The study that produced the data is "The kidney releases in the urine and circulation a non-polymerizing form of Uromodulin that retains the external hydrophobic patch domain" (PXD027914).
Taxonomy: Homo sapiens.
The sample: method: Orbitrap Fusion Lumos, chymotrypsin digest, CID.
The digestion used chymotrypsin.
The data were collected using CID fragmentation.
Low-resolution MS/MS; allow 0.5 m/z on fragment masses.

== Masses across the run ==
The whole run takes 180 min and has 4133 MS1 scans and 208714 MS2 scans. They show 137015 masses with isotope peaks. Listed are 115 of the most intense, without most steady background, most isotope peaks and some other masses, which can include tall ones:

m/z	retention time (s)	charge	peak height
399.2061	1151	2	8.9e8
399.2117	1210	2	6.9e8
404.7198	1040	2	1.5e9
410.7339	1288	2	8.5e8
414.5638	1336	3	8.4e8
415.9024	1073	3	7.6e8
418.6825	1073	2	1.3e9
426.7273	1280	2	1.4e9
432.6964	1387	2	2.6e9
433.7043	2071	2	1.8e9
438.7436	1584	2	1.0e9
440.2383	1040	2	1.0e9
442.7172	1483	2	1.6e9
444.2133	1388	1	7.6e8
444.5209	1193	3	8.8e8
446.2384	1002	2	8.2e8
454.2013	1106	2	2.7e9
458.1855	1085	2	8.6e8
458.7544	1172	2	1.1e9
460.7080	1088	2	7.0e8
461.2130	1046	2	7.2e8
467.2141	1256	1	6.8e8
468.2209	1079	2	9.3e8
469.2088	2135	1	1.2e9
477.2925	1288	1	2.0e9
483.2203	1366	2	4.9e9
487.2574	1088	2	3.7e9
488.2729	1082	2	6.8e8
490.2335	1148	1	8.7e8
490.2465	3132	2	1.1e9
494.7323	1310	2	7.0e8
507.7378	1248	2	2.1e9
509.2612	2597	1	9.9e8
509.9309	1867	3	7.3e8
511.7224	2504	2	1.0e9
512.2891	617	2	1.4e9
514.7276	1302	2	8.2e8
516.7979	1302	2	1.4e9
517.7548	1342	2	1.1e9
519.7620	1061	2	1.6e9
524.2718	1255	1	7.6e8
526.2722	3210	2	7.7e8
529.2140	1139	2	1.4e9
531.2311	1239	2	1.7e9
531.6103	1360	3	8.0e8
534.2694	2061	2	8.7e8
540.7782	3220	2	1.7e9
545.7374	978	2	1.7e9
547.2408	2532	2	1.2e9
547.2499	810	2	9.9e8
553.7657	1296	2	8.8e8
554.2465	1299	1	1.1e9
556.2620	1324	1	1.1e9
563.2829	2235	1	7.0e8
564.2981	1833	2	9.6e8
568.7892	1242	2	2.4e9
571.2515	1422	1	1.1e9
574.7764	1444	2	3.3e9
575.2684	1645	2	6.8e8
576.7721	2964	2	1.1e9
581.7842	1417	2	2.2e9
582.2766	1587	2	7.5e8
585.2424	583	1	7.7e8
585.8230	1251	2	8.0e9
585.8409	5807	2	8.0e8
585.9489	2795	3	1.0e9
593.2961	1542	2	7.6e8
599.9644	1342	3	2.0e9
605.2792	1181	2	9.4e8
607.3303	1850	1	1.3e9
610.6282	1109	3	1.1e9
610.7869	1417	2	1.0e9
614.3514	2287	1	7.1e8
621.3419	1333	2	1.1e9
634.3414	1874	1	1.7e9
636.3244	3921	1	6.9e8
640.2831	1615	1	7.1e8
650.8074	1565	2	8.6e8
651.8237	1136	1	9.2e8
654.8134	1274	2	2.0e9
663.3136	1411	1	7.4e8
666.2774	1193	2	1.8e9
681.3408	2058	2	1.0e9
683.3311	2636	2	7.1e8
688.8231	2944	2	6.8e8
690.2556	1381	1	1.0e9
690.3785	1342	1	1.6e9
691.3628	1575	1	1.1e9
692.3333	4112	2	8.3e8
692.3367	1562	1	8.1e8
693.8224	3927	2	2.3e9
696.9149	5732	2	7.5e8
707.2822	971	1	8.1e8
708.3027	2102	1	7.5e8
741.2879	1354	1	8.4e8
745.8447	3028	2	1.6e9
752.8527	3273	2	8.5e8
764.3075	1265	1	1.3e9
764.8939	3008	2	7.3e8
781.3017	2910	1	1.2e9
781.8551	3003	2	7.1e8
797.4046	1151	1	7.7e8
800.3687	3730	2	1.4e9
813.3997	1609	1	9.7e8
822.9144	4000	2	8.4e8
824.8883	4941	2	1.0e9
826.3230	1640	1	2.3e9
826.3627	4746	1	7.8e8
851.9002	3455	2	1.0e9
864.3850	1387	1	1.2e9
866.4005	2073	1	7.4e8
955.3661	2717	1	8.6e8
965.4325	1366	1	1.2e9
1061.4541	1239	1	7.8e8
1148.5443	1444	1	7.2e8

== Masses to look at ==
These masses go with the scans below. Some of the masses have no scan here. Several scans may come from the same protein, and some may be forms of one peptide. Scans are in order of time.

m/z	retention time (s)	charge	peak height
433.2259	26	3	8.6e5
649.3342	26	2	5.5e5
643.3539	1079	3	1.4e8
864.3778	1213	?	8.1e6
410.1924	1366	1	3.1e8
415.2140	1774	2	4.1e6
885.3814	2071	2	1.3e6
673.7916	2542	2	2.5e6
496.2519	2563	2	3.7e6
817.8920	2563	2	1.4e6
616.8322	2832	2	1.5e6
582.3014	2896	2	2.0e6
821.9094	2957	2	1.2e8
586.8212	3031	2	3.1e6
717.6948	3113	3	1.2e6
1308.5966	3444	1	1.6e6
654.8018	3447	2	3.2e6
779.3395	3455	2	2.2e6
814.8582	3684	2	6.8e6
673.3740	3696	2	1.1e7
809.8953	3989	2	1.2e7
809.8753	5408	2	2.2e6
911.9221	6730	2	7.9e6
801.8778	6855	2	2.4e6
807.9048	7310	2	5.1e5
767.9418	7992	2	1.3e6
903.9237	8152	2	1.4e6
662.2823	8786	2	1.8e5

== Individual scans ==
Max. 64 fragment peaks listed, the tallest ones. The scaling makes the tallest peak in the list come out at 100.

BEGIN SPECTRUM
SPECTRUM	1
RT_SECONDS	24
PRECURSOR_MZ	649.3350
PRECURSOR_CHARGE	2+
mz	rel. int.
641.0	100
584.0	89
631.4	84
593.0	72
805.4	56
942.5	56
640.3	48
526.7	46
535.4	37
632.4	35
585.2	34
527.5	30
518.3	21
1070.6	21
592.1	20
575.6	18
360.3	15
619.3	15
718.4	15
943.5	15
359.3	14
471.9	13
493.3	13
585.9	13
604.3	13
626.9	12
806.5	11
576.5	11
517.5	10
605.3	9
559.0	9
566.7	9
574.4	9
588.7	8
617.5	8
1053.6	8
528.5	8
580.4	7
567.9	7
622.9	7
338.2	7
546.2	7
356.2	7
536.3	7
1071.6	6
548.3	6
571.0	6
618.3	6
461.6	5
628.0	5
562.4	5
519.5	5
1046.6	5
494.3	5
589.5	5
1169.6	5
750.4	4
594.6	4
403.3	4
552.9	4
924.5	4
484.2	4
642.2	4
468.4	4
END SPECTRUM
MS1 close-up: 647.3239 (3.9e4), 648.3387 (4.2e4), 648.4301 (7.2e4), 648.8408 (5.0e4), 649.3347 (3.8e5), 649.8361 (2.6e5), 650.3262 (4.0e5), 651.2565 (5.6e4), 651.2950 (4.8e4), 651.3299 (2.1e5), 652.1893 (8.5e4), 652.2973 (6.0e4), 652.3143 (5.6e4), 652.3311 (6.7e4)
Top hit: KVQHSNSNRDL, probability 0.99
Annotation: 584.0 (b10(2+)), 805.4 (y7), 942.5 (y8), 640.3 (precursor-H2O(2+)), 585.2 (y10(2+)), 1070.6 (y9), 718.4 (y6), 943.5 (y8 13C), 471.9 (y8(2+)), 493.3 (b4), 604.3 (y5), 806.5 (y7 13C), 1053.6 (y9-NH3), 580.4 (b5), 338.2 (b3-H2O), 356.2 (b3), 1071.6 (y9 13C), 562.4 (b5-H2O), 494.3 (b4 13C), 1169.6 (y10), 403.3 (y3), 924.5 (y8-H2O)

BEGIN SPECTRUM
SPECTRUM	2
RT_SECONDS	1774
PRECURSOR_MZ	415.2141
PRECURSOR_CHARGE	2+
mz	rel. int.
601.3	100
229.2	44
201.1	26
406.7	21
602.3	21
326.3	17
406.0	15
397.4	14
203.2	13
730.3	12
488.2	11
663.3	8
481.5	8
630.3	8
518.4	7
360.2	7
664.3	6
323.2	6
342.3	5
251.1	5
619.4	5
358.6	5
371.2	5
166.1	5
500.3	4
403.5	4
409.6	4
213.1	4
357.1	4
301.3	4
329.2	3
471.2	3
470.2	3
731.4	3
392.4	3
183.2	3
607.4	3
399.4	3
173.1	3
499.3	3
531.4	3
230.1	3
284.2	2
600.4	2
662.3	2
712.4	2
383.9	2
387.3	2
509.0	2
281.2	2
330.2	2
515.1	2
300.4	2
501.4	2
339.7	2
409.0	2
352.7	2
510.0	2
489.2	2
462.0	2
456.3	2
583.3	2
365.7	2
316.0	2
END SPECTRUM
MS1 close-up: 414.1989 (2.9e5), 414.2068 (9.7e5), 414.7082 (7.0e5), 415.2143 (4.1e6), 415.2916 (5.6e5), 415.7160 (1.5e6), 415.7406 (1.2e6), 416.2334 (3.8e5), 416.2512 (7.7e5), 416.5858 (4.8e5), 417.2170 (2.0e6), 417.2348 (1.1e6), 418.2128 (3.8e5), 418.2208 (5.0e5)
Top hit: VEIQHGF, probability 0.99
Protein: Thyroxine-binding globulin (SERPINA7, P05543)
Annotation: 601.3 (y5), 229.2 (b2), 201.1 (a2), 602.3 (y5 13C), 406.0 (precursor-H2O(2+)), 730.3 (y6), 488.2 (y4), 360.2 (y3), 342.3 (b3), 166.1 (y1), 471.2 (y4-NH3), 731.4 (y6 13C), 607.4 (b5), 712.4 (y6-H2O), 489.2 (y4 13C)

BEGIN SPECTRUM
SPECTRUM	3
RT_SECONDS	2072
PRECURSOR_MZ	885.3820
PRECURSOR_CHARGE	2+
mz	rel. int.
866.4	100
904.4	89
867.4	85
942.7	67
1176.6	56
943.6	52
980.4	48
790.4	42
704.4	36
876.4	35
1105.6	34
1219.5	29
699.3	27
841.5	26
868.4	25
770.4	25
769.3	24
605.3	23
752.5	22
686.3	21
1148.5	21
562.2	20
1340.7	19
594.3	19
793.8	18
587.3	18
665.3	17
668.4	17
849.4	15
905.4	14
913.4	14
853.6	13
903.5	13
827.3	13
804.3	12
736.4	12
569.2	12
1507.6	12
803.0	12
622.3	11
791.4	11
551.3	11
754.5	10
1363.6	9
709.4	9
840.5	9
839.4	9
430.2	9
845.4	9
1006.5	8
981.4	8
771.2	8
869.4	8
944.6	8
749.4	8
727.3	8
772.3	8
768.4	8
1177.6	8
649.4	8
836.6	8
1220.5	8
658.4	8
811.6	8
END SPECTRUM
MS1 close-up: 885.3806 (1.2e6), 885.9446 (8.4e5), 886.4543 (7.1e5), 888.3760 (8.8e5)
Top hit: SRAADTM[+15.9949]C[+57.0215]APAAGSSGPF, probability 0.90
Protein: Leucine-rich repeat neuronal protein 4 (LRRN4, Q8WUT4)
Annotation: 980.4 (b9), 790.4 (y9), 876.4 (precursor-H2O(2+)), 1219.5 (b12), 1148.5 (b11), 1507.6 (b16), 803.0 (b17(2+)), 622.3 (y7), 791.4 (y9 13C), 551.3 (y6), 754.5 (b16(2+)), 1363.6 (b14), 981.4 (b9 13C), 749.4 (b7), 1220.5 (b12 13C)

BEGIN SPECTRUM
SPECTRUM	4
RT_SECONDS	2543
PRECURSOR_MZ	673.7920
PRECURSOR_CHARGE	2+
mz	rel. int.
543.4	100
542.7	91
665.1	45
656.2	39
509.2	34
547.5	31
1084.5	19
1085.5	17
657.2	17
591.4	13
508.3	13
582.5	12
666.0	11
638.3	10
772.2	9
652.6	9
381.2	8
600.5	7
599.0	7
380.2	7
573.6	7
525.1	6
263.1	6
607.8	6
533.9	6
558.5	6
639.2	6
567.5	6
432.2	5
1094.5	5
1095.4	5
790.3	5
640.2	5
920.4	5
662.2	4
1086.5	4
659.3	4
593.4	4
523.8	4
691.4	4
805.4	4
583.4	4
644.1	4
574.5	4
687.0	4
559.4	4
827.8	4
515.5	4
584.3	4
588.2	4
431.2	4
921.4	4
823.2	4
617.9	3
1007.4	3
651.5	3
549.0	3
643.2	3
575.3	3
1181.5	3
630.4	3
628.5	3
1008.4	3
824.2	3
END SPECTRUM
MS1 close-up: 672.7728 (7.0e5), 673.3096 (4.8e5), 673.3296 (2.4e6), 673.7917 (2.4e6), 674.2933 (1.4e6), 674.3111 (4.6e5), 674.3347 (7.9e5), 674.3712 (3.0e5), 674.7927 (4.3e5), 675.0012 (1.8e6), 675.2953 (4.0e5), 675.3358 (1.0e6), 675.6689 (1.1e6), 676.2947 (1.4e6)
Top hit: FDPSKTEDSSSF, probability 0.99
Protein: Thyroxine-binding globulin (SERPINA7, P05543)
Annotation: 542.7 (y10(2+)), 665.1 (precursor-H2O(2+)), 1084.5 (y10), 591.4 (b11(2+) or y11-H2O(2+)), 772.2 (y7), 263.1 (b2), 1094.5 (b10), 920.4 (b8), 659.3 (b6-NH3), 805.4 (b7), 1007.4 (b9), 575.3 (b5)

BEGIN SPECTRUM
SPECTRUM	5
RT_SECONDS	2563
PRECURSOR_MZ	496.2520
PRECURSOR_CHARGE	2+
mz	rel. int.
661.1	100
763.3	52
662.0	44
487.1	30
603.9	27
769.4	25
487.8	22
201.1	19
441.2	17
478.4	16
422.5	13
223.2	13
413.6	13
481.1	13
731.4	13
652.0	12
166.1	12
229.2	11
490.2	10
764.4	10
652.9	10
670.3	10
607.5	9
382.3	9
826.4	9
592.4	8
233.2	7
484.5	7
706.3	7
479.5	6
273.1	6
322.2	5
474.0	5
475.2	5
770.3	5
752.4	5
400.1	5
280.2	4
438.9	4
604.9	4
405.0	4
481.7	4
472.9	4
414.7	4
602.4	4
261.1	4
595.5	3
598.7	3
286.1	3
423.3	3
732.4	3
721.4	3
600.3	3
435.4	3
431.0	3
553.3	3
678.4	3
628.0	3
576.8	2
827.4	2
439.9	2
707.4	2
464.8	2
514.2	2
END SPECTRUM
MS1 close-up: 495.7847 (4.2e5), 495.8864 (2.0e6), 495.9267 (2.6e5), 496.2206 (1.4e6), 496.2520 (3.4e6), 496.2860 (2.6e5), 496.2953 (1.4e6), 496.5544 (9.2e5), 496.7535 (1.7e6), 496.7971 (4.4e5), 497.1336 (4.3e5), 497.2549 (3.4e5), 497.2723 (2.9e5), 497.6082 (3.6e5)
Top hit: DLGNNRVGF, probability 0.99
Protein: Gastricsin (PGC, P20142)
Annotation: 763.3 (y7), 487.1 (precursor-H2O(2+)), 769.4 (b7), 201.1 (a2), 478.4 (y4), 223.2 (y2), 166.1 (y1), 229.2 (b2), 764.4 (y7 13C), 670.3 (b6), 382.3 (y7(2+)), 826.4 (b8), 592.4 (y5), 706.3 (y6), 479.5 (y4 13C), 322.2 (y3), 770.3 (b7 13C), 752.4 (b7-NH3), 286.1 (b3), 827.4 (b8 13C), 707.4 (y6 13C), 514.2 (b5)

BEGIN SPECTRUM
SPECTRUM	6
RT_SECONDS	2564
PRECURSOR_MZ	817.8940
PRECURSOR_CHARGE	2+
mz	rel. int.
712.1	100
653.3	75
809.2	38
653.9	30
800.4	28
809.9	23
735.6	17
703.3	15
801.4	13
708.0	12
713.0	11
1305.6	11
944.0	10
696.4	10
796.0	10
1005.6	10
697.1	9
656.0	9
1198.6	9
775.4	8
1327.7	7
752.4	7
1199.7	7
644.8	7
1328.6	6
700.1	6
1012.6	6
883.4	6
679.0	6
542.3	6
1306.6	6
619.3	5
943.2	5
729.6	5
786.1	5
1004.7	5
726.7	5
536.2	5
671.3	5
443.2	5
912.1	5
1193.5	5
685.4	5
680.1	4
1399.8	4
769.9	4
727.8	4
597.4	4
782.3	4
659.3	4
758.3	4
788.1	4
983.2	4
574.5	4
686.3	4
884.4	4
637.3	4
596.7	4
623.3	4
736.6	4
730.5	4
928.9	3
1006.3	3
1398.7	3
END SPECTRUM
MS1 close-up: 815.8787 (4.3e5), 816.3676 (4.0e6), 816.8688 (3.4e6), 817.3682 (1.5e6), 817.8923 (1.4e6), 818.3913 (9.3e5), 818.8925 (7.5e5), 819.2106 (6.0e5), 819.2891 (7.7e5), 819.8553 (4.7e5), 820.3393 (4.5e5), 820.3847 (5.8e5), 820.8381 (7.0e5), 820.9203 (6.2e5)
Top hit: VLPKEGQMESVEAAM[+15.9949], probability 0.99
Protein: Thyroxine-binding globulin (SERPINA7, P05543)
Annotation: 712.1 (y13(2+)), 809.2 (precursor-H2O(2+)), 809.9 (precursor-NH3(2+)), 735.6 (b14(2+) or b7-NH3), 1198.6 (b11), 1327.7 (b12), 1199.7 (b11 13C), 1328.6 (b12 13C), 1012.6 (b9), 536.2 (y5), 623.3 (y6), 1398.7 (b13)

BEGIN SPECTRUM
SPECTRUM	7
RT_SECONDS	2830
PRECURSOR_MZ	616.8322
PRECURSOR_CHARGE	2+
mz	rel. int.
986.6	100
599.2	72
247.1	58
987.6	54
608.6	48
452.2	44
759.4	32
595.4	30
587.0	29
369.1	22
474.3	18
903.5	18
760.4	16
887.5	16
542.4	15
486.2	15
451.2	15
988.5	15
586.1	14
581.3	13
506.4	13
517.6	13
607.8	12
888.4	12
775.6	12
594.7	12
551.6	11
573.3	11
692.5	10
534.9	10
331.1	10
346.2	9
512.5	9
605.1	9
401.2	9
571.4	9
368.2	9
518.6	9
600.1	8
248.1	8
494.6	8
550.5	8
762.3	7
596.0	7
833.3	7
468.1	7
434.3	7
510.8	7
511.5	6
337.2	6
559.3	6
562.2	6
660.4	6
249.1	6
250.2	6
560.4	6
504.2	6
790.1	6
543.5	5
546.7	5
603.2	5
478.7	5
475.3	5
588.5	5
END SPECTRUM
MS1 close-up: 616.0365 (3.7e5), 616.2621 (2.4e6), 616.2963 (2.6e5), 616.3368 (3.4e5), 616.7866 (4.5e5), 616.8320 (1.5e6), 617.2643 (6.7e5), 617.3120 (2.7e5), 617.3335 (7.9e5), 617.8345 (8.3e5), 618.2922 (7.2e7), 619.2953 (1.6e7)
Top hit: IDKTTTVQVPM, probability 0.99
Protein: Thyroxine-binding globulin (SERPINA7, P05543)
Annotation: 986.6 (b9), 247.1 (y2), 987.6 (b9 13C), 759.4 (b7), 474.3 (y4), 760.4 (b7 13C), 887.5 (b8), 542.4 (b5-NH3 or b10(2+)), 607.8 (precursor-H2O(2+)), 573.3 (y5), 346.2 (y3), 559.3 (b5), 660.4 (b6), 475.3 (y4 13C)

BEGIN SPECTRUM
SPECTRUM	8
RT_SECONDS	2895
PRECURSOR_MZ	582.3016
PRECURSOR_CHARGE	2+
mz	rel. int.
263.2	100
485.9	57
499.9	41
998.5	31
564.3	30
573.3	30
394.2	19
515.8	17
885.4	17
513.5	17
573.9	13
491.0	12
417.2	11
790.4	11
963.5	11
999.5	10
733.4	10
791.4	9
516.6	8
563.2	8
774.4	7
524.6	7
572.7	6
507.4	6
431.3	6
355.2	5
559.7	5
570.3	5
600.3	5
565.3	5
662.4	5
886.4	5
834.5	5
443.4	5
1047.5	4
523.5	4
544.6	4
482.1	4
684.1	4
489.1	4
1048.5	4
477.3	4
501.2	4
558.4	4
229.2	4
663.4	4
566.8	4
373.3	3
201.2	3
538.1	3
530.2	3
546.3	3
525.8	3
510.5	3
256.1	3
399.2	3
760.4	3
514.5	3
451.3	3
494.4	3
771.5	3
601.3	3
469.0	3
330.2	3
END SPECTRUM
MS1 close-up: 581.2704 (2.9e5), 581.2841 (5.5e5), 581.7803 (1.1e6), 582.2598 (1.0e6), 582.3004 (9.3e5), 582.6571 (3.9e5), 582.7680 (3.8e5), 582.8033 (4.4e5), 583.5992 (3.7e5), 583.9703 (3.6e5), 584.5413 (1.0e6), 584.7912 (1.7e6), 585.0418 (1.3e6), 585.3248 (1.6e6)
Top hit: TVETPDKNIF, probability 0.98
Protein: Thyroxine-binding globulin (SERPINA7, P05543)
Annotation: 499.9 (b9(2+)), 998.5 (b9), 573.3 (precursor-H2O(2+)), 885.4 (b8), 963.5 (y8), 999.5 (b9 13C), 733.4 (y6), 431.3 (b4), 886.4 (b8 13C), 834.5 (y7), 201.2 (b2), 771.5 (b7), 330.2 (b3)

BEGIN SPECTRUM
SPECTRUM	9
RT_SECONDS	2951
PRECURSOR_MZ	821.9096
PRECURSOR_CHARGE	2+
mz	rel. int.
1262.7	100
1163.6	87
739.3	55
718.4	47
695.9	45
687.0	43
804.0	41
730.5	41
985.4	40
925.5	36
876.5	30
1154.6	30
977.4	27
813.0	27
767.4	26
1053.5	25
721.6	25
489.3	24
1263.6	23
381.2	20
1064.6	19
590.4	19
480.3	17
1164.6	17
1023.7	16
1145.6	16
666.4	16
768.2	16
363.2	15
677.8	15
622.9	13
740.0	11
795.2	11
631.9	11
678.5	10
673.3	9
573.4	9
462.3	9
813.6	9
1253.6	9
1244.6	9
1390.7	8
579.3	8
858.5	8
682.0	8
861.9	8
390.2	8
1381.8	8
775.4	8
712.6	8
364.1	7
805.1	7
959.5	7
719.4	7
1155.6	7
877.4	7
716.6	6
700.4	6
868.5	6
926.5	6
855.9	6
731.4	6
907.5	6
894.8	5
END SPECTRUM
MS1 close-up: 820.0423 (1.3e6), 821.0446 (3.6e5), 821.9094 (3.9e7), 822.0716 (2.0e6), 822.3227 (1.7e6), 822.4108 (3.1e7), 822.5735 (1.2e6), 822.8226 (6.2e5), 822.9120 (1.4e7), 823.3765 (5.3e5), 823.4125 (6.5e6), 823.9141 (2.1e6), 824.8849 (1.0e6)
Top hit: TC[+57.0215]KVTQGTTSVVQSF, probability 0.99
Annotation: 1262.7 (b12), 1163.6 (b11), 739.3 (b14(2+)), 718.4 (b6), 695.9 (b13(2+)), 925.5 (y9), 876.5 (b8), 1154.6 (y11), 977.4 (b9), 813.0 (precursor-H2O(2+)), 767.4 (y7), 1053.5 (y10), 489.3 (b4), 1263.6 (b12 13C), 381.2 (y3), 1064.6 (b10), 590.4 (b5), 480.3 (y4), 1164.6 (b11 13C), 1145.6 (b11-H2O), 666.4 (y6), 363.2 (y3-H2O), 631.9 (b12(2+)), 573.4 (b5-NH3 or b11-H2O(2+)), 462.3 (y4-H2O), 1253.6 (y12), 1244.6 (b12-H2O), 1390.7 (b13), 579.3 (y5), 858.5 (b8-H2O), 390.2 (b3), 1381.8 (y13), 775.4 (b7), 959.5 (b9-H2O), 719.4 (b6 13C), 1155.6 (y11 13C), 877.4 (b8 13C), 700.4 (b6-H2O), 868.5 (y8), 926.5 (y9 13C), 907.5 (y9-H2O)

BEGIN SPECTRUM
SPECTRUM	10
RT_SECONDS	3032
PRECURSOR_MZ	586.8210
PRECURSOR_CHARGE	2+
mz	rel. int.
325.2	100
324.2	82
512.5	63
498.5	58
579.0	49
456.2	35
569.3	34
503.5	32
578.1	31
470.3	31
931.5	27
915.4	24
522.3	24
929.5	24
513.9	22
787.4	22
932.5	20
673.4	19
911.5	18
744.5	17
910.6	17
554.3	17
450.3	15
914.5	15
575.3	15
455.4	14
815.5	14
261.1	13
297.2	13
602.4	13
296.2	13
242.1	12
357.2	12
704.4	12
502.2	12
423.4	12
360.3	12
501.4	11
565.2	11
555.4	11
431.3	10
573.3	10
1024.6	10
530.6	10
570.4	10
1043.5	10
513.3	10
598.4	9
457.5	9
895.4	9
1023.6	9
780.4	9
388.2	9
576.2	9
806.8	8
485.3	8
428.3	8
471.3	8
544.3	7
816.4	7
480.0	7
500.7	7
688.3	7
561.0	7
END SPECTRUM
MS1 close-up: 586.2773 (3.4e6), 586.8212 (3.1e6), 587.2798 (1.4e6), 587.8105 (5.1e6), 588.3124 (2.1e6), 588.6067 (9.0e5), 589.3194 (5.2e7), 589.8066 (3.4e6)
Top hit: IQDLKPNTIM, probability 0.99
Protein: Thyroxine-binding globulin (SERPINA7, P05543)
Annotation: 512.5 (b9(2+)), 578.1 (precursor-H2O(2+)), 470.3 (b4), 931.5 (y8), 932.5 (y8 13C), 910.6 (b8), 914.5 (y8-NH3), 575.3 (y5), 242.1 (b2), 357.2 (b3), 598.4 (b5), 1023.6 (b9), 471.3 (b4 13C)

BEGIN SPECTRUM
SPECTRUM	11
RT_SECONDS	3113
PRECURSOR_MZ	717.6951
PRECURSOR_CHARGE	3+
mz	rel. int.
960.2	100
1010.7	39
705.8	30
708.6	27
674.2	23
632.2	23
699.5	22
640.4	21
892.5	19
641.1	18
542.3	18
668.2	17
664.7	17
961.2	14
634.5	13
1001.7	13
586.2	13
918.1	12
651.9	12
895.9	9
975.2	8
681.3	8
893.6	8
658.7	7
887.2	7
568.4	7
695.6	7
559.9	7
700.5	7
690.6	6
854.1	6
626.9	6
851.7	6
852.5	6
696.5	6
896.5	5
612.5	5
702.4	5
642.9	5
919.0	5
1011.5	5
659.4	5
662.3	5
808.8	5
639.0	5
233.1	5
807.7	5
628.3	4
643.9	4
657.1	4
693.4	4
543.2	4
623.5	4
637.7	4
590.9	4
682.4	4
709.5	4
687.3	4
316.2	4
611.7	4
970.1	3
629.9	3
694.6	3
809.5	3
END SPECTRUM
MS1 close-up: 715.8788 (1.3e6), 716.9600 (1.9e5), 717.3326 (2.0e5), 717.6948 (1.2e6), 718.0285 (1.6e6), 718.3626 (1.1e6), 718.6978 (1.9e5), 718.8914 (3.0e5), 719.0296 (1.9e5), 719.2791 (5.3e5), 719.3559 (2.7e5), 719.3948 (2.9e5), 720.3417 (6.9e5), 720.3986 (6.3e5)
Top hit: VLPKEGQMESVEAAM[+15.9949]SSKTL, probability 0.85 or VLPKEGQM[+15.9949]ESVEAAMSSKTL, probability 0.10
Same sequence; the site is what is uncertain.
Protein: Thyroxine-binding globulin (SERPINA7, P05543)
Annotation, assuming the first: 960.2 (b18(2+)), 1010.7 (b19(2+)), 674.2 (b19(3+)), 640.4 (b18(3+)), 664.7 (b12(2+)), 1001.7 (b19-H2O(2+)), 895.9 (b17(2+)), 233.1 (y2), 970.1 (y18(2+))

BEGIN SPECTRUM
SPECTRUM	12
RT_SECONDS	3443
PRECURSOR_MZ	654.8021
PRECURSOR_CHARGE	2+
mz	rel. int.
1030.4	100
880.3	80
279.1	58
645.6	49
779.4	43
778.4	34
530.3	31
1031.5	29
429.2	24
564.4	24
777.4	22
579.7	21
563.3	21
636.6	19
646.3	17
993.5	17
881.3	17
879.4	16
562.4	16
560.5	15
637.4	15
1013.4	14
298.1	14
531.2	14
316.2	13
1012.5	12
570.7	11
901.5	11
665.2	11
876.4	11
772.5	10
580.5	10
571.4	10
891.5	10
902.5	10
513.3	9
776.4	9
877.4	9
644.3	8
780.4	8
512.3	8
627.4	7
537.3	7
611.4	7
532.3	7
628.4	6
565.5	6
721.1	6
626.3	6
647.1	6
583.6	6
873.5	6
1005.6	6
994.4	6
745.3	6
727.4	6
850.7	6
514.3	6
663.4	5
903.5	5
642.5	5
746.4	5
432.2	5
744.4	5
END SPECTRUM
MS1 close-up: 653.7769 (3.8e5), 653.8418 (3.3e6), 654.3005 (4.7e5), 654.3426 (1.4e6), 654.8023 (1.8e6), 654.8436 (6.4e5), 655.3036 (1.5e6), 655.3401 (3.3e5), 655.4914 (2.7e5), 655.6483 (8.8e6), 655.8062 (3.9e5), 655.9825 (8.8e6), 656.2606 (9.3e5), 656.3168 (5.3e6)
Top hit: DTVITNQEEPY, probability 0.99
Protein: Complement C1q subcomponent subunit A (C1QA, P02745)
Annotation: 1030.4 (b9), 880.3 (y7), 279.1 (y2), 645.6 (precursor-H2O(2+)), 779.4 (y6), 530.3 (b5), 1031.5 (b9 13C), 429.2 (b4), 993.5 (y8), 881.3 (y7 13C), 1013.4 (b9-NH3), 298.1 (b3-H2O), 531.2 (b5 13C), 316.2 (b3), 1012.5 (b9-H2O), 901.5 (b8), 665.2 (y5), 772.5 (b7), 644.3 (b6), 780.4 (y6 13C), 512.3 (b5-H2O), 627.4 (b6-NH3), 537.3 (y4), 626.3 (b6-H2O), 873.5 (a8), 994.4 (y8 13C), 744.4 (a7)

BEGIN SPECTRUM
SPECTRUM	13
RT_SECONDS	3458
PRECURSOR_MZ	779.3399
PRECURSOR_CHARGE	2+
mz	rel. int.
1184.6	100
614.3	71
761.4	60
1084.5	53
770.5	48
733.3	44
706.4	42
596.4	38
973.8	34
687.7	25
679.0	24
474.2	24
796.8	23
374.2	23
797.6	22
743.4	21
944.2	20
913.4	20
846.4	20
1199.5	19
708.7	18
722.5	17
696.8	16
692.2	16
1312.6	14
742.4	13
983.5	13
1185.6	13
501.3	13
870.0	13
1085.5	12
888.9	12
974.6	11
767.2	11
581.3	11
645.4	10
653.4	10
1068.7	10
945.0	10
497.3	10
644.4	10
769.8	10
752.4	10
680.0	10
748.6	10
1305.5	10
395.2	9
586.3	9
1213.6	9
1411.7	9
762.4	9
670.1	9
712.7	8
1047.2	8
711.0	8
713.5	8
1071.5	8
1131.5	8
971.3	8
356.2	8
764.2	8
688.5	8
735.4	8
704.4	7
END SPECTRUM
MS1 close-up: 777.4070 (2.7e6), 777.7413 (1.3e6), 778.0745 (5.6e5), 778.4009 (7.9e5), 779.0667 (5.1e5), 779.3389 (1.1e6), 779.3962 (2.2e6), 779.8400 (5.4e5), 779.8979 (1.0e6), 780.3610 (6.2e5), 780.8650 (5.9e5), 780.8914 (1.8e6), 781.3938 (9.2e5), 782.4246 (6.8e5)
Compared with scan 4, the neutral mass is about 211.10 Da heavier. The peaks in common include that scan's y10. Moved by the same mass: scan 4's b2 to 474.2 (b4 here), b8 to 1131.5 (b10 here), b10 to 1305.5 (b12 here).
Top hit: NPFDPSKTEDSSSF, probability 0.90
Protein: Thyroxine-binding globulin (SERPINA7, P05543)
Annotation: 1084.5 (y10), 770.5 (precursor-H2O(2+)), 474.2 (b4), 1199.5 (y11), 722.5 (y13(2+)), 1085.5 (y10 13C), 1305.5 (b12), 1131.5 (b10)

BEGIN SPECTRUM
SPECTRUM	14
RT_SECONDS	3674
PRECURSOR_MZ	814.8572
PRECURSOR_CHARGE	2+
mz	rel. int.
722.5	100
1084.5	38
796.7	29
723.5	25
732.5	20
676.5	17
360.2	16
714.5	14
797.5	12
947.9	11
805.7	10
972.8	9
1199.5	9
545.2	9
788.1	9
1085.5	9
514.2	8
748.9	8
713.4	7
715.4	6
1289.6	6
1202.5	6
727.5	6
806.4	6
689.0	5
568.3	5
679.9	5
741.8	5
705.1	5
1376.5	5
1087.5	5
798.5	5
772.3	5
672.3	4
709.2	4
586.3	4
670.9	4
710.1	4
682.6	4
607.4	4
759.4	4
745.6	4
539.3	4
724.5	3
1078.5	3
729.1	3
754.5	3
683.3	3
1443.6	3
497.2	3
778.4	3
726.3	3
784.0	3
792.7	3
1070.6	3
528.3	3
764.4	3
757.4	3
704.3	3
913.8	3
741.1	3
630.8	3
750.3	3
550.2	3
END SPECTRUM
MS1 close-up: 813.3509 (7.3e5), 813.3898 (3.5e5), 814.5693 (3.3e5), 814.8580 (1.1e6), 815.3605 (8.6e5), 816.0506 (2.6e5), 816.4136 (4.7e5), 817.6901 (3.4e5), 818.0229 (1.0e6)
Relative to scan 13, the neutral mass is about 71.03 Da heavier. Shared peaks include scan 13's y10, y11 and y13(2+). Shifted by that mass: scan 13's b4 to 545.2 (b5 here), b10 to 1202.5 (b11 here), b12 to 1376.5 (b13 here).
Top hit: ANPFDPSKTEDSSSF, probability 0.99
Protein: Thyroxine-binding globulin (SERPINA7, P05543)
Annotation: 722.5 (y13(2+)), 1084.5 (y10), 732.5 (b14(2+)), 805.7 (precursor-H2O(2+)), 1199.5 (y11), 545.2 (b5), 1085.5 (y10 13C), 1289.6 (b12), 1202.5 (b11), 1376.5 (b13), 1087.5 (b10), 772.3 (y7), 1443.6 (y13), 528.3 (b5-NH3)

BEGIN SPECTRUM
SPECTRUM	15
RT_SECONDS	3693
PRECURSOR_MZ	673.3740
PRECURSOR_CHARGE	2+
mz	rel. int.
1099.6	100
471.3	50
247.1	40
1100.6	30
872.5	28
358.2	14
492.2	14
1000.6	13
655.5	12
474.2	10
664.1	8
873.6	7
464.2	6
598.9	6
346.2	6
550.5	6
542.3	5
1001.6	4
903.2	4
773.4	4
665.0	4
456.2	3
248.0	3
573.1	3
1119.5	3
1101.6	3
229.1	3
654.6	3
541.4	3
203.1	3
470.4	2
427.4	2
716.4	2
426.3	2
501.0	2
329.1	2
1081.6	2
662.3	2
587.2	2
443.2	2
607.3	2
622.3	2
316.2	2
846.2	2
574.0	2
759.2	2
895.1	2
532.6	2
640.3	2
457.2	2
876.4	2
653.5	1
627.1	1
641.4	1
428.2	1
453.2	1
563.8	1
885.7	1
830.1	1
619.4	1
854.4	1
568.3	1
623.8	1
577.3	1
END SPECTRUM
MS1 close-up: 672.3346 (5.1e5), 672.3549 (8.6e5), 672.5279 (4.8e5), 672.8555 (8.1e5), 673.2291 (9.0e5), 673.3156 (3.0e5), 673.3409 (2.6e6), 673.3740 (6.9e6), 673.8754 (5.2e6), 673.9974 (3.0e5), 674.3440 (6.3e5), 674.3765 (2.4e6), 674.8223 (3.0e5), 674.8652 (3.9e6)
Against scan 7, this peptide measures about 113.08 Da heavier. Shared peaks include that scan's y2, y3 and y4. Moved by the same mass: scan 7's b6 to 773.4 (b7 here), b7 to 872.5 (b8 here), b8 to 1000.6 (b9 here), b9 to 1099.6 (b10 here).
Top hit: LIDKTTTVQVPM, probability 0.99
Protein: Thyroxine-binding globulin (SERPINA7, P05543)
Annotation: 1099.6 (b10), 247.1 (y2), 1100.6 (b10 13C), 872.5 (b8), 492.2 (b9-NH3(2+) or b9-H2O(2+)), 1000.6 (b9), 655.5 (b6-NH3), 474.2 (y4), 664.1 (precursor-H2O(2+)), 873.6 (b8 13C), 346.2 (y3), 1001.6 (b9 13C), 773.4 (b7), 456.2 (y4-H2O), 1119.5 (y10), 229.1 (y2-H2O), 470.4 (b4), 1081.6 (b10-H2O)

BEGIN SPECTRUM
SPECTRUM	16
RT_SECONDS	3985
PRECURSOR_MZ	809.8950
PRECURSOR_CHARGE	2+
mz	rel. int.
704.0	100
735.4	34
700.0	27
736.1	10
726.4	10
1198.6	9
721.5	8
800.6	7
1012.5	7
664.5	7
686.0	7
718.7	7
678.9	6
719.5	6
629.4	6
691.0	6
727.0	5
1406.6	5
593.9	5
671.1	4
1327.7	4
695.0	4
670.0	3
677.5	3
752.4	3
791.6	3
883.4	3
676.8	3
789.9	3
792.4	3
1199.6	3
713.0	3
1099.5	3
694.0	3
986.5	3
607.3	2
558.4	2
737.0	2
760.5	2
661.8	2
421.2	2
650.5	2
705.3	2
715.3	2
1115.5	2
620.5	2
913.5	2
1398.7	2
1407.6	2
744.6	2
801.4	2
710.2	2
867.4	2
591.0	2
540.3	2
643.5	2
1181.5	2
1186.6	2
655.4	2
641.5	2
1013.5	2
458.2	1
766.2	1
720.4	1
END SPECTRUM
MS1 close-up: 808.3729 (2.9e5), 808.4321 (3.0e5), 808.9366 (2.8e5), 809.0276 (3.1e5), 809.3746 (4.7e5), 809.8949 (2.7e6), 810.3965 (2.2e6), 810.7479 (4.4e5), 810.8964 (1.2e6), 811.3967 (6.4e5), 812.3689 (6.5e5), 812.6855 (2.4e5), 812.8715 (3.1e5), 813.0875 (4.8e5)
Compared with scan 6, the neutral mass is about 16.00 Da lighter. Shared peaks include that scan's b9, b11, b12 and b13. Moved by the same mass, divided by the ion's charge: scan 6's y13(2+) to 704.0.
Top hit: VLPKEGQMESVEAAM, probability 0.99
Protein: Thyroxine-binding globulin (SERPINA7, P05543)
Annotation: 704.0 (y13(2+)), 735.4 (b14(2+) or b7-NH3), 700.0 (b13(2+)), 726.4 (b14-H2O(2+)), 1198.6 (b11), 1012.5 (b9), 1406.6 (y13), 1327.7 (b12), 752.4 (b7), 883.4 (b8), 1199.6 (b11 13C), 1099.5 (b10), 760.5 (y14(2+)), 1398.7 (b13), 1407.6 (y13 13C), 1013.5 (b9 13C)

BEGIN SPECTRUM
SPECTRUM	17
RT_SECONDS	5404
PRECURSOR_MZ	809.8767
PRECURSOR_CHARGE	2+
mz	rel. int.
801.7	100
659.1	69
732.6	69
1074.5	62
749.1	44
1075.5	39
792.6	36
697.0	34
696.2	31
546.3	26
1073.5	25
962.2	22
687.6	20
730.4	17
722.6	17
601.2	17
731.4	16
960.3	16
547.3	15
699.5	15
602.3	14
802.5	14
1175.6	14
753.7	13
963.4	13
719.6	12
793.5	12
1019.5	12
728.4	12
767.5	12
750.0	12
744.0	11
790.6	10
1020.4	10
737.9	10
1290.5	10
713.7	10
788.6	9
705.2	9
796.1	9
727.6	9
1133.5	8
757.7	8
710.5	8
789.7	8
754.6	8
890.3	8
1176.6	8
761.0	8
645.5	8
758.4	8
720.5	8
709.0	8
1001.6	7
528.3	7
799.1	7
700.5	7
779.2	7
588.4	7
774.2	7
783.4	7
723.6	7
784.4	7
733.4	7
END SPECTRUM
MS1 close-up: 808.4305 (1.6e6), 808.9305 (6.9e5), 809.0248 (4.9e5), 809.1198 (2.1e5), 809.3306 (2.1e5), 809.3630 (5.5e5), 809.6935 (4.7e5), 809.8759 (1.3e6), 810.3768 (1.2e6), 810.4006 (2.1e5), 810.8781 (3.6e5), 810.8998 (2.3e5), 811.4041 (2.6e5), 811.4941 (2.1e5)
Top hit: NLTDTPM[+15.9949]VEIQ[+0.9840]HGF, probability 0.50 or N[+0.9840]LTDTPM[+15.9949]VEIQHGF, probability 0.10 or something unlisted, probability 0.40
Same sequence; the site is what is uncertain.
Protein: Thyroxine-binding globulin (SERPINA7, P05543), if the peptide is right
Annotation, assuming the first: 1074.5 (y9), 1075.5 (y9 13C), 696.2 (y12(2+)), 1175.6 (y10), 1290.5 (y11), 1176.6 (y10 13C), 528.3 (b5-NH3), 588.4 (y10(2+))

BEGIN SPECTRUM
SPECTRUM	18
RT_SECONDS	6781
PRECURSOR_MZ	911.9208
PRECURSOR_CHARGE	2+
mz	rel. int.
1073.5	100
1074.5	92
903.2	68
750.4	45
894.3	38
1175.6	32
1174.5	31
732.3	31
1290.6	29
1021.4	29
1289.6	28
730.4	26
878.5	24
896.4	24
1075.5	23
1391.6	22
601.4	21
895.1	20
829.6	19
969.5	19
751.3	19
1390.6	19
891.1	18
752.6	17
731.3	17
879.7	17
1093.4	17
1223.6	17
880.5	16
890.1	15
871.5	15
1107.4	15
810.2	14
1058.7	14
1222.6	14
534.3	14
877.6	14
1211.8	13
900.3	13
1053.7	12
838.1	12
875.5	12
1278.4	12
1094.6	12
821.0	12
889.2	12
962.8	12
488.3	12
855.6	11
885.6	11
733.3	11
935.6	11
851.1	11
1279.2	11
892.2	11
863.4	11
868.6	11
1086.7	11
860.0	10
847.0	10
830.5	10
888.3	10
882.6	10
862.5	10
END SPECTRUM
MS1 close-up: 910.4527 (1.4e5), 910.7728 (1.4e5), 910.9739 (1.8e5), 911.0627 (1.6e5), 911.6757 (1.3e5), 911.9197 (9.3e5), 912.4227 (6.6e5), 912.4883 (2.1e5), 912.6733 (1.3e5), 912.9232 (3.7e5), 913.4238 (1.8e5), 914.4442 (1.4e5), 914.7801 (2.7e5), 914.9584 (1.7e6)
Against scan 2, this peptide measures about 993.41 Da heavier. The peaks in common include that scan's y4, y5 and y6. Moved by the same mass: that scan's b2 to 1222.6 (b11 here).
Top hit: GFN[+0.9840]LTDTPM[+15.9949]VEIQHGF, probability 0.90
Protein: Thyroxine-binding globulin (SERPINA7, P05543)
Annotation: 1073.5 (y9), 903.2 (precursor-H2O(2+)), 750.4 (b7), 1174.5 (y10), 732.3 (b7-H2O), 1289.6 (y11), 730.4 (y6), 601.4 (y5), 829.6 (y7 or b15(2+)), 751.3 (b7 13C), 1390.6 (y12), 752.6 (y13(2+)), 1093.4 (b10), 1222.6 (b11), 534.3 (b5), 1094.6 (b10 13C), 488.3 (y4)

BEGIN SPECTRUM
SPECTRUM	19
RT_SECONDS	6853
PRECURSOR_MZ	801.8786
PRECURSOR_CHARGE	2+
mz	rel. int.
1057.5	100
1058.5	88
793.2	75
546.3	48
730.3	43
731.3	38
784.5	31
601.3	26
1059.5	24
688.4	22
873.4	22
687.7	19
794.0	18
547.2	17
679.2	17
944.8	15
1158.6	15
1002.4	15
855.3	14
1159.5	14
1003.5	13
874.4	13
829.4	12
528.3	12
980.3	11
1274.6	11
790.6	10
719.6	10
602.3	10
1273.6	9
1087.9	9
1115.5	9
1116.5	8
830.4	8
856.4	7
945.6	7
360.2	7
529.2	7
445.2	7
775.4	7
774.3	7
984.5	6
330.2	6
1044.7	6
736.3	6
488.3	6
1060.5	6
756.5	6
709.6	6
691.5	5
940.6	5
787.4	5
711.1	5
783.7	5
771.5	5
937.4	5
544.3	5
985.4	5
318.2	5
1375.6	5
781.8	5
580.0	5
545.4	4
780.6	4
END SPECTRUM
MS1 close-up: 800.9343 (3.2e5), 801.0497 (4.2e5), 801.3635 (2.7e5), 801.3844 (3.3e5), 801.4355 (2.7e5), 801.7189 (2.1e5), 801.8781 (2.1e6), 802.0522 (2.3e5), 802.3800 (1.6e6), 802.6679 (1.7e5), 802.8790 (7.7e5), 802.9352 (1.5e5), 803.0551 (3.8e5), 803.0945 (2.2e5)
Compared with scan 18, the neutral mass is about 220.08 Da lighter. Recurring here: that scan's y4, y5 and y6. Shifted by that mass: that scan's b10 to 873.4 (b8 here), b11 to 1002.4 (b9 here).
Top hit: N[+0.9840]LTDTPMVEIQHGF, probability 0.95
Protein: Thyroxine-binding globulin (SERPINA7, P05543)
Annotation: 1057.5 (y9), 793.2 (precursor-H2O(2+)), 546.3 (b5), 730.3 (y6), 601.3 (y5), 873.4 (b8), 687.7 (y12(2+)), 547.2 (b5 13C), 1158.6 (y10), 1002.4 (b9), 855.3 (b8-H2O), 1159.5 (y10 13C), 874.4 (b8 13C), 829.4 (y7), 528.3 (b5-H2O), 602.3 (y5 13C), 1273.6 (y11), 1115.5 (b10), 1116.5 (b10 13C), 830.4 (y7 13C), 360.2 (y3), 445.2 (b4), 774.3 (b7), 984.5 (b9-H2O), 330.2 (b3), 488.3 (y4), 580.0 (y10(2+))

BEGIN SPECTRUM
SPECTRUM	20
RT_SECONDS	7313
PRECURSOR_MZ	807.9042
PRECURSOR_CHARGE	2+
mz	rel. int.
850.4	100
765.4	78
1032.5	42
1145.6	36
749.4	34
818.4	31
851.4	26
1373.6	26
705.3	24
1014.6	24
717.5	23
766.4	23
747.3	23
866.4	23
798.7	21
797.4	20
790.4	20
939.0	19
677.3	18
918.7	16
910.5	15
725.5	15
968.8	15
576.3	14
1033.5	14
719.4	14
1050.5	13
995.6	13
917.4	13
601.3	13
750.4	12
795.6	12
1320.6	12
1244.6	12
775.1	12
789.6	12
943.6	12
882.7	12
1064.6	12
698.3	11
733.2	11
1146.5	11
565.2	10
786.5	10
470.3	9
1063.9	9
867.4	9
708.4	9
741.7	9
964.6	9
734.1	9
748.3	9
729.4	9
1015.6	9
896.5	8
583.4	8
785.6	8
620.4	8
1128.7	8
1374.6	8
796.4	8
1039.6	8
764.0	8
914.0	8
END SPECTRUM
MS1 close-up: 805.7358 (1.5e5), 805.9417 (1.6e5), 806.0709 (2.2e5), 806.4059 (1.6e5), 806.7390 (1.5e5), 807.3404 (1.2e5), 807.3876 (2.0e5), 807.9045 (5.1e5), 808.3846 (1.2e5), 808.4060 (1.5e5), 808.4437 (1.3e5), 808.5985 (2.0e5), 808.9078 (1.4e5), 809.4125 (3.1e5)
Top hit: LQEVIDVLETDGHF, probability 0.99
Protein: Nucleobindin-1 (NUCB1, Q02818)
Annotation: 1032.5 (y9), 1145.6 (y10), 818.4 (y7), 1373.6 (y12), 705.3 (y6), 797.4 (b7), 910.5 (b8), 576.3 (y5), 1033.5 (y9 13C), 917.4 (y8), 1244.6 (y11), 698.3 (b6), 1146.5 (y10 13C), 470.3 (b4), 583.4 (b5), 1374.6 (y12 13C), 1039.6 (b9)

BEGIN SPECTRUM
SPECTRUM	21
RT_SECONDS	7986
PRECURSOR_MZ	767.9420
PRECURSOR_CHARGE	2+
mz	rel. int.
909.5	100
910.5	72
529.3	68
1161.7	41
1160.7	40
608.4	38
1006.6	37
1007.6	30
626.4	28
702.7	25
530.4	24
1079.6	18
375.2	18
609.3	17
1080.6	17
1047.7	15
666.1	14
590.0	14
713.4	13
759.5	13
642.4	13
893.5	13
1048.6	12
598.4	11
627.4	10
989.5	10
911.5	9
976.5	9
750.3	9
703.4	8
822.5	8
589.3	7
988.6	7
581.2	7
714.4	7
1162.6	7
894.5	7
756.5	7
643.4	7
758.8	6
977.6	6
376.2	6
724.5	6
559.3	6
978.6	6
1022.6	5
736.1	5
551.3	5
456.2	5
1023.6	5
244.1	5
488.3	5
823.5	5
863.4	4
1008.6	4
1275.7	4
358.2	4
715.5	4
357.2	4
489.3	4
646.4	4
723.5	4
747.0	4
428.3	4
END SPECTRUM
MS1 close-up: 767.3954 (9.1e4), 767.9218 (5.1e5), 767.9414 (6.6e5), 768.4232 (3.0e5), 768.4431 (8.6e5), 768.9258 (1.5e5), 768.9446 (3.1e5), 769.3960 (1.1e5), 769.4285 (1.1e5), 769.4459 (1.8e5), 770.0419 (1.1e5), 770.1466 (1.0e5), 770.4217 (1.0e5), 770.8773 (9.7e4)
Top hit: VGEGLGLPVALPARW, probability 0.99
Protein: Multiple epidermal growth factor-like domains protein 8 (MEGF8, Q7Z7M0)
Annotation: 909.5 (y8), 910.5 (y8 13C), 529.3 (y4), 608.4 (b7-H2O), 1006.6 (b11), 1007.6 (b11 13C), 626.4 (b7), 530.4 (y4 13C), 1079.6 (y10), 609.3 (b7-H2O 13C), 666.1 (b14(2+)), 713.4 (y6), 642.4 (y5), 893.5 (b10), 598.4 (a7), 627.4 (b7 13C), 822.5 (b9), 988.6 (b11-H2O), 714.4 (y6 13C), 894.5 (b10 13C), 643.4 (y5 13C), 1022.6 (y9), 456.2 (b5), 823.5 (b9 13C), 723.5 (b8), 428.3 (a5)

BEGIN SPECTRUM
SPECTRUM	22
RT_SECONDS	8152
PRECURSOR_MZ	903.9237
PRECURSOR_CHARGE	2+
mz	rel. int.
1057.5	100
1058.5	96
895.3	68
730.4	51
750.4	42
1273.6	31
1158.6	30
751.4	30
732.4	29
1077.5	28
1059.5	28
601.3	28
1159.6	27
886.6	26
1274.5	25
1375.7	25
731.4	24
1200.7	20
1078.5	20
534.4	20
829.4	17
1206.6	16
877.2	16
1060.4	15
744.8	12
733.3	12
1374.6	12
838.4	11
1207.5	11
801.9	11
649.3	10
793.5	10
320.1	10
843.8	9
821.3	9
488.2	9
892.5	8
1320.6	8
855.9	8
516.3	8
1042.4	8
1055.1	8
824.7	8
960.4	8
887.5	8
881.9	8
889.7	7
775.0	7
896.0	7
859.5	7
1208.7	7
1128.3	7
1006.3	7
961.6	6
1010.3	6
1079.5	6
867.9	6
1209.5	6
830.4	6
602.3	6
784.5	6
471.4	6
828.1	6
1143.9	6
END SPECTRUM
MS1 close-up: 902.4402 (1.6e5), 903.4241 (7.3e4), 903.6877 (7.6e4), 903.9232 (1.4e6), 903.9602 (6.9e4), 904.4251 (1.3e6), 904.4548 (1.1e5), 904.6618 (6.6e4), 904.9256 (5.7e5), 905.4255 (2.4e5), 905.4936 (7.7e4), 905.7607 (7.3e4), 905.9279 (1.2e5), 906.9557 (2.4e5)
Against scan 18, the neutral mass is about 15.99 Da lighter. The peaks in common include that scan's b5, b7, y4, y5 and y6. Shifted by that mass: scan 18's b10 to 1077.5, b11 to 1206.6, y9 to 1057.5, y10 to 1158.6, y11 to 1273.6.
Top hit: GFN[+0.9840]LTDTPMVEIQHGF, probability 0.95
Protein: Thyroxine-binding globulin (SERPINA7, P05543)
Annotation: 1057.5 (y9), 895.3 (precursor-H2O(2+)), 730.4 (y6), 750.4 (b7), 1273.6 (y11), 1158.6 (y10), 732.4 (b7-H2O), 1077.5 (b10), 601.3 (y5), 1159.6 (y10 13C), 1274.5 (y11 13C), 731.4 (y6 13C), 1078.5 (b10 13C), 534.4 (b5), 829.4 (y7 or b8-H2O), 1206.6 (b11), 1374.6 (y12), 1207.5 (b11 13C), 801.9 (y14(2+)), 649.3 (b6), 320.1 (b3), 488.2 (y4), 516.3 (b5-H2O), 602.3 (y5 13C)

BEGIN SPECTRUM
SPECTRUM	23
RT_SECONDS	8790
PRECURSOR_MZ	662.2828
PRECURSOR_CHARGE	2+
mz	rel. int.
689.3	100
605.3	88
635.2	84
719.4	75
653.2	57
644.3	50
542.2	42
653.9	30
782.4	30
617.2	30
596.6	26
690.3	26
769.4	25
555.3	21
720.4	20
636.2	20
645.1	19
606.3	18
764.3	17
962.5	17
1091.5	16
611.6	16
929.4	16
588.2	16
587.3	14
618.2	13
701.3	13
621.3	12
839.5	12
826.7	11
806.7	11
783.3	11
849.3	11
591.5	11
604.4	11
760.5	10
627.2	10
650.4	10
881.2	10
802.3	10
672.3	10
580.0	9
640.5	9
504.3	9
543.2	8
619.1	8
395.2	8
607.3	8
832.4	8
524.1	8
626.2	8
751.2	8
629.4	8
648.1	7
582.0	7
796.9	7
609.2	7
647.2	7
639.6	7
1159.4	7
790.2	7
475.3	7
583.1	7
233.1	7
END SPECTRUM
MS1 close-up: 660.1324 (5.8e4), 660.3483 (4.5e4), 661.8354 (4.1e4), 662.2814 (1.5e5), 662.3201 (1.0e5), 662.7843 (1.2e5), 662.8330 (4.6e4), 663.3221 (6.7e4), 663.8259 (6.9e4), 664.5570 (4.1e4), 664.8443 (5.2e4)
Top hit: SMTSDIFFDNF, probability 0.90
Protein: Calnexin (CANX, P27824)
Annotation: 689.3 (y5), 635.2 (b6), 653.2 (precursor-H2O(2+)), 542.2 (y4), 782.4 (b7), 617.2 (b6-H2O), 690.3 (y5 13C), 636.2 (b6 13C), 764.3 (b7-H2O), 929.4 (b8), 618.2 (b6-H2O 13C), 783.3 (b7 13C), 802.3 (y6), 672.3 (y5-NH3), 543.2 (y4 13C), 395.2 (y3), 524.1 (y4-H2O)

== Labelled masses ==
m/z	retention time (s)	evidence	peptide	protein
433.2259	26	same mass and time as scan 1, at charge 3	KVQHSNSNRDL	-
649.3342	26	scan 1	KVQHSNSNRDL	-
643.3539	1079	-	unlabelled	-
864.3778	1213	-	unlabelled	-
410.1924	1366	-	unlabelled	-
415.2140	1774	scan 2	VEIQHGF	SERPINA7
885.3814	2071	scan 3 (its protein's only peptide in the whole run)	SRAADTM[+15.9949]C[+57.0215]APAAGSSGPF	LRRN4 (rests on one peptide)
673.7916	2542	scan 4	FDPSKTEDSSSF	SERPINA7
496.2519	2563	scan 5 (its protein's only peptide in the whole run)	DLGNNRVGF	PGC (rests on one peptide)
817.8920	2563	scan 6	VLPKEGQMESVEAAM[+15.9949]	SERPINA7
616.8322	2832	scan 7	IDKTTTVQVPM	SERPINA7
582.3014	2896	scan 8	TVETPDKNIF	SERPINA7
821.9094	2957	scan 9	TC[+57.0215]KVTQGTTSVVQSF	-
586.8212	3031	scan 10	IQDLKPNTIM	SERPINA7
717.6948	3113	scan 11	VLPKEGQMESVEAAM[+15.9949]SSKTL (site uncertain)	SERPINA7
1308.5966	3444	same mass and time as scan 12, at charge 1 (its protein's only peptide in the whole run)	DTVITNQEEPY	C1QA (rests on one peptide)
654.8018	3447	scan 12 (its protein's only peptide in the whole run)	DTVITNQEEPY	C1QA (rests on one peptide)
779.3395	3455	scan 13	NPFDPSKTEDSSSF	SERPINA7
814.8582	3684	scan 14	ANPFDPSKTEDSSSF	SERPINA7
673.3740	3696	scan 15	LIDKTTTVQVPM	SERPINA7
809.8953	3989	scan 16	VLPKEGQMESVEAAM	SERPINA7
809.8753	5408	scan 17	NLTDTPM[+15.9949]VEIQ[+0.9840]HGF (uncertain)	SERPINA7, if the peptide is right
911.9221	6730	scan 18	GFN[+0.9840]LTDTPM[+15.9949]VEIQHGF	SERPINA7
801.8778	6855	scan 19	N[+0.9840]LTDTPMVEIQHGF	SERPINA7
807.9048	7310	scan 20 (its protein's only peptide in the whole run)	LQEVIDVLETDGHF	NUCB1 (rests on one peptide)
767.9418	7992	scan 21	VGEGLGLPVALPARW	MEGF8
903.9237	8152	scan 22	GFN[+0.9840]LTDTPMVEIQHGF	SERPINA7
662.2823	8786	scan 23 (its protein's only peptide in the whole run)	SMTSDIFFDNF	CANX (rests on one peptide)

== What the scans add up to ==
- Scans 2, 4, 6, 7, 8, 10, 11, 13, 14, 15, 16, 18, 19 and 22: 12 peptides of Thyroxine-binding globulin (SERPINA7, P05543). These scans cover residues 58-67, 97-112, 189-198, 211-237 and 270-289 of its 415 residues. Scan 17 may belong here too.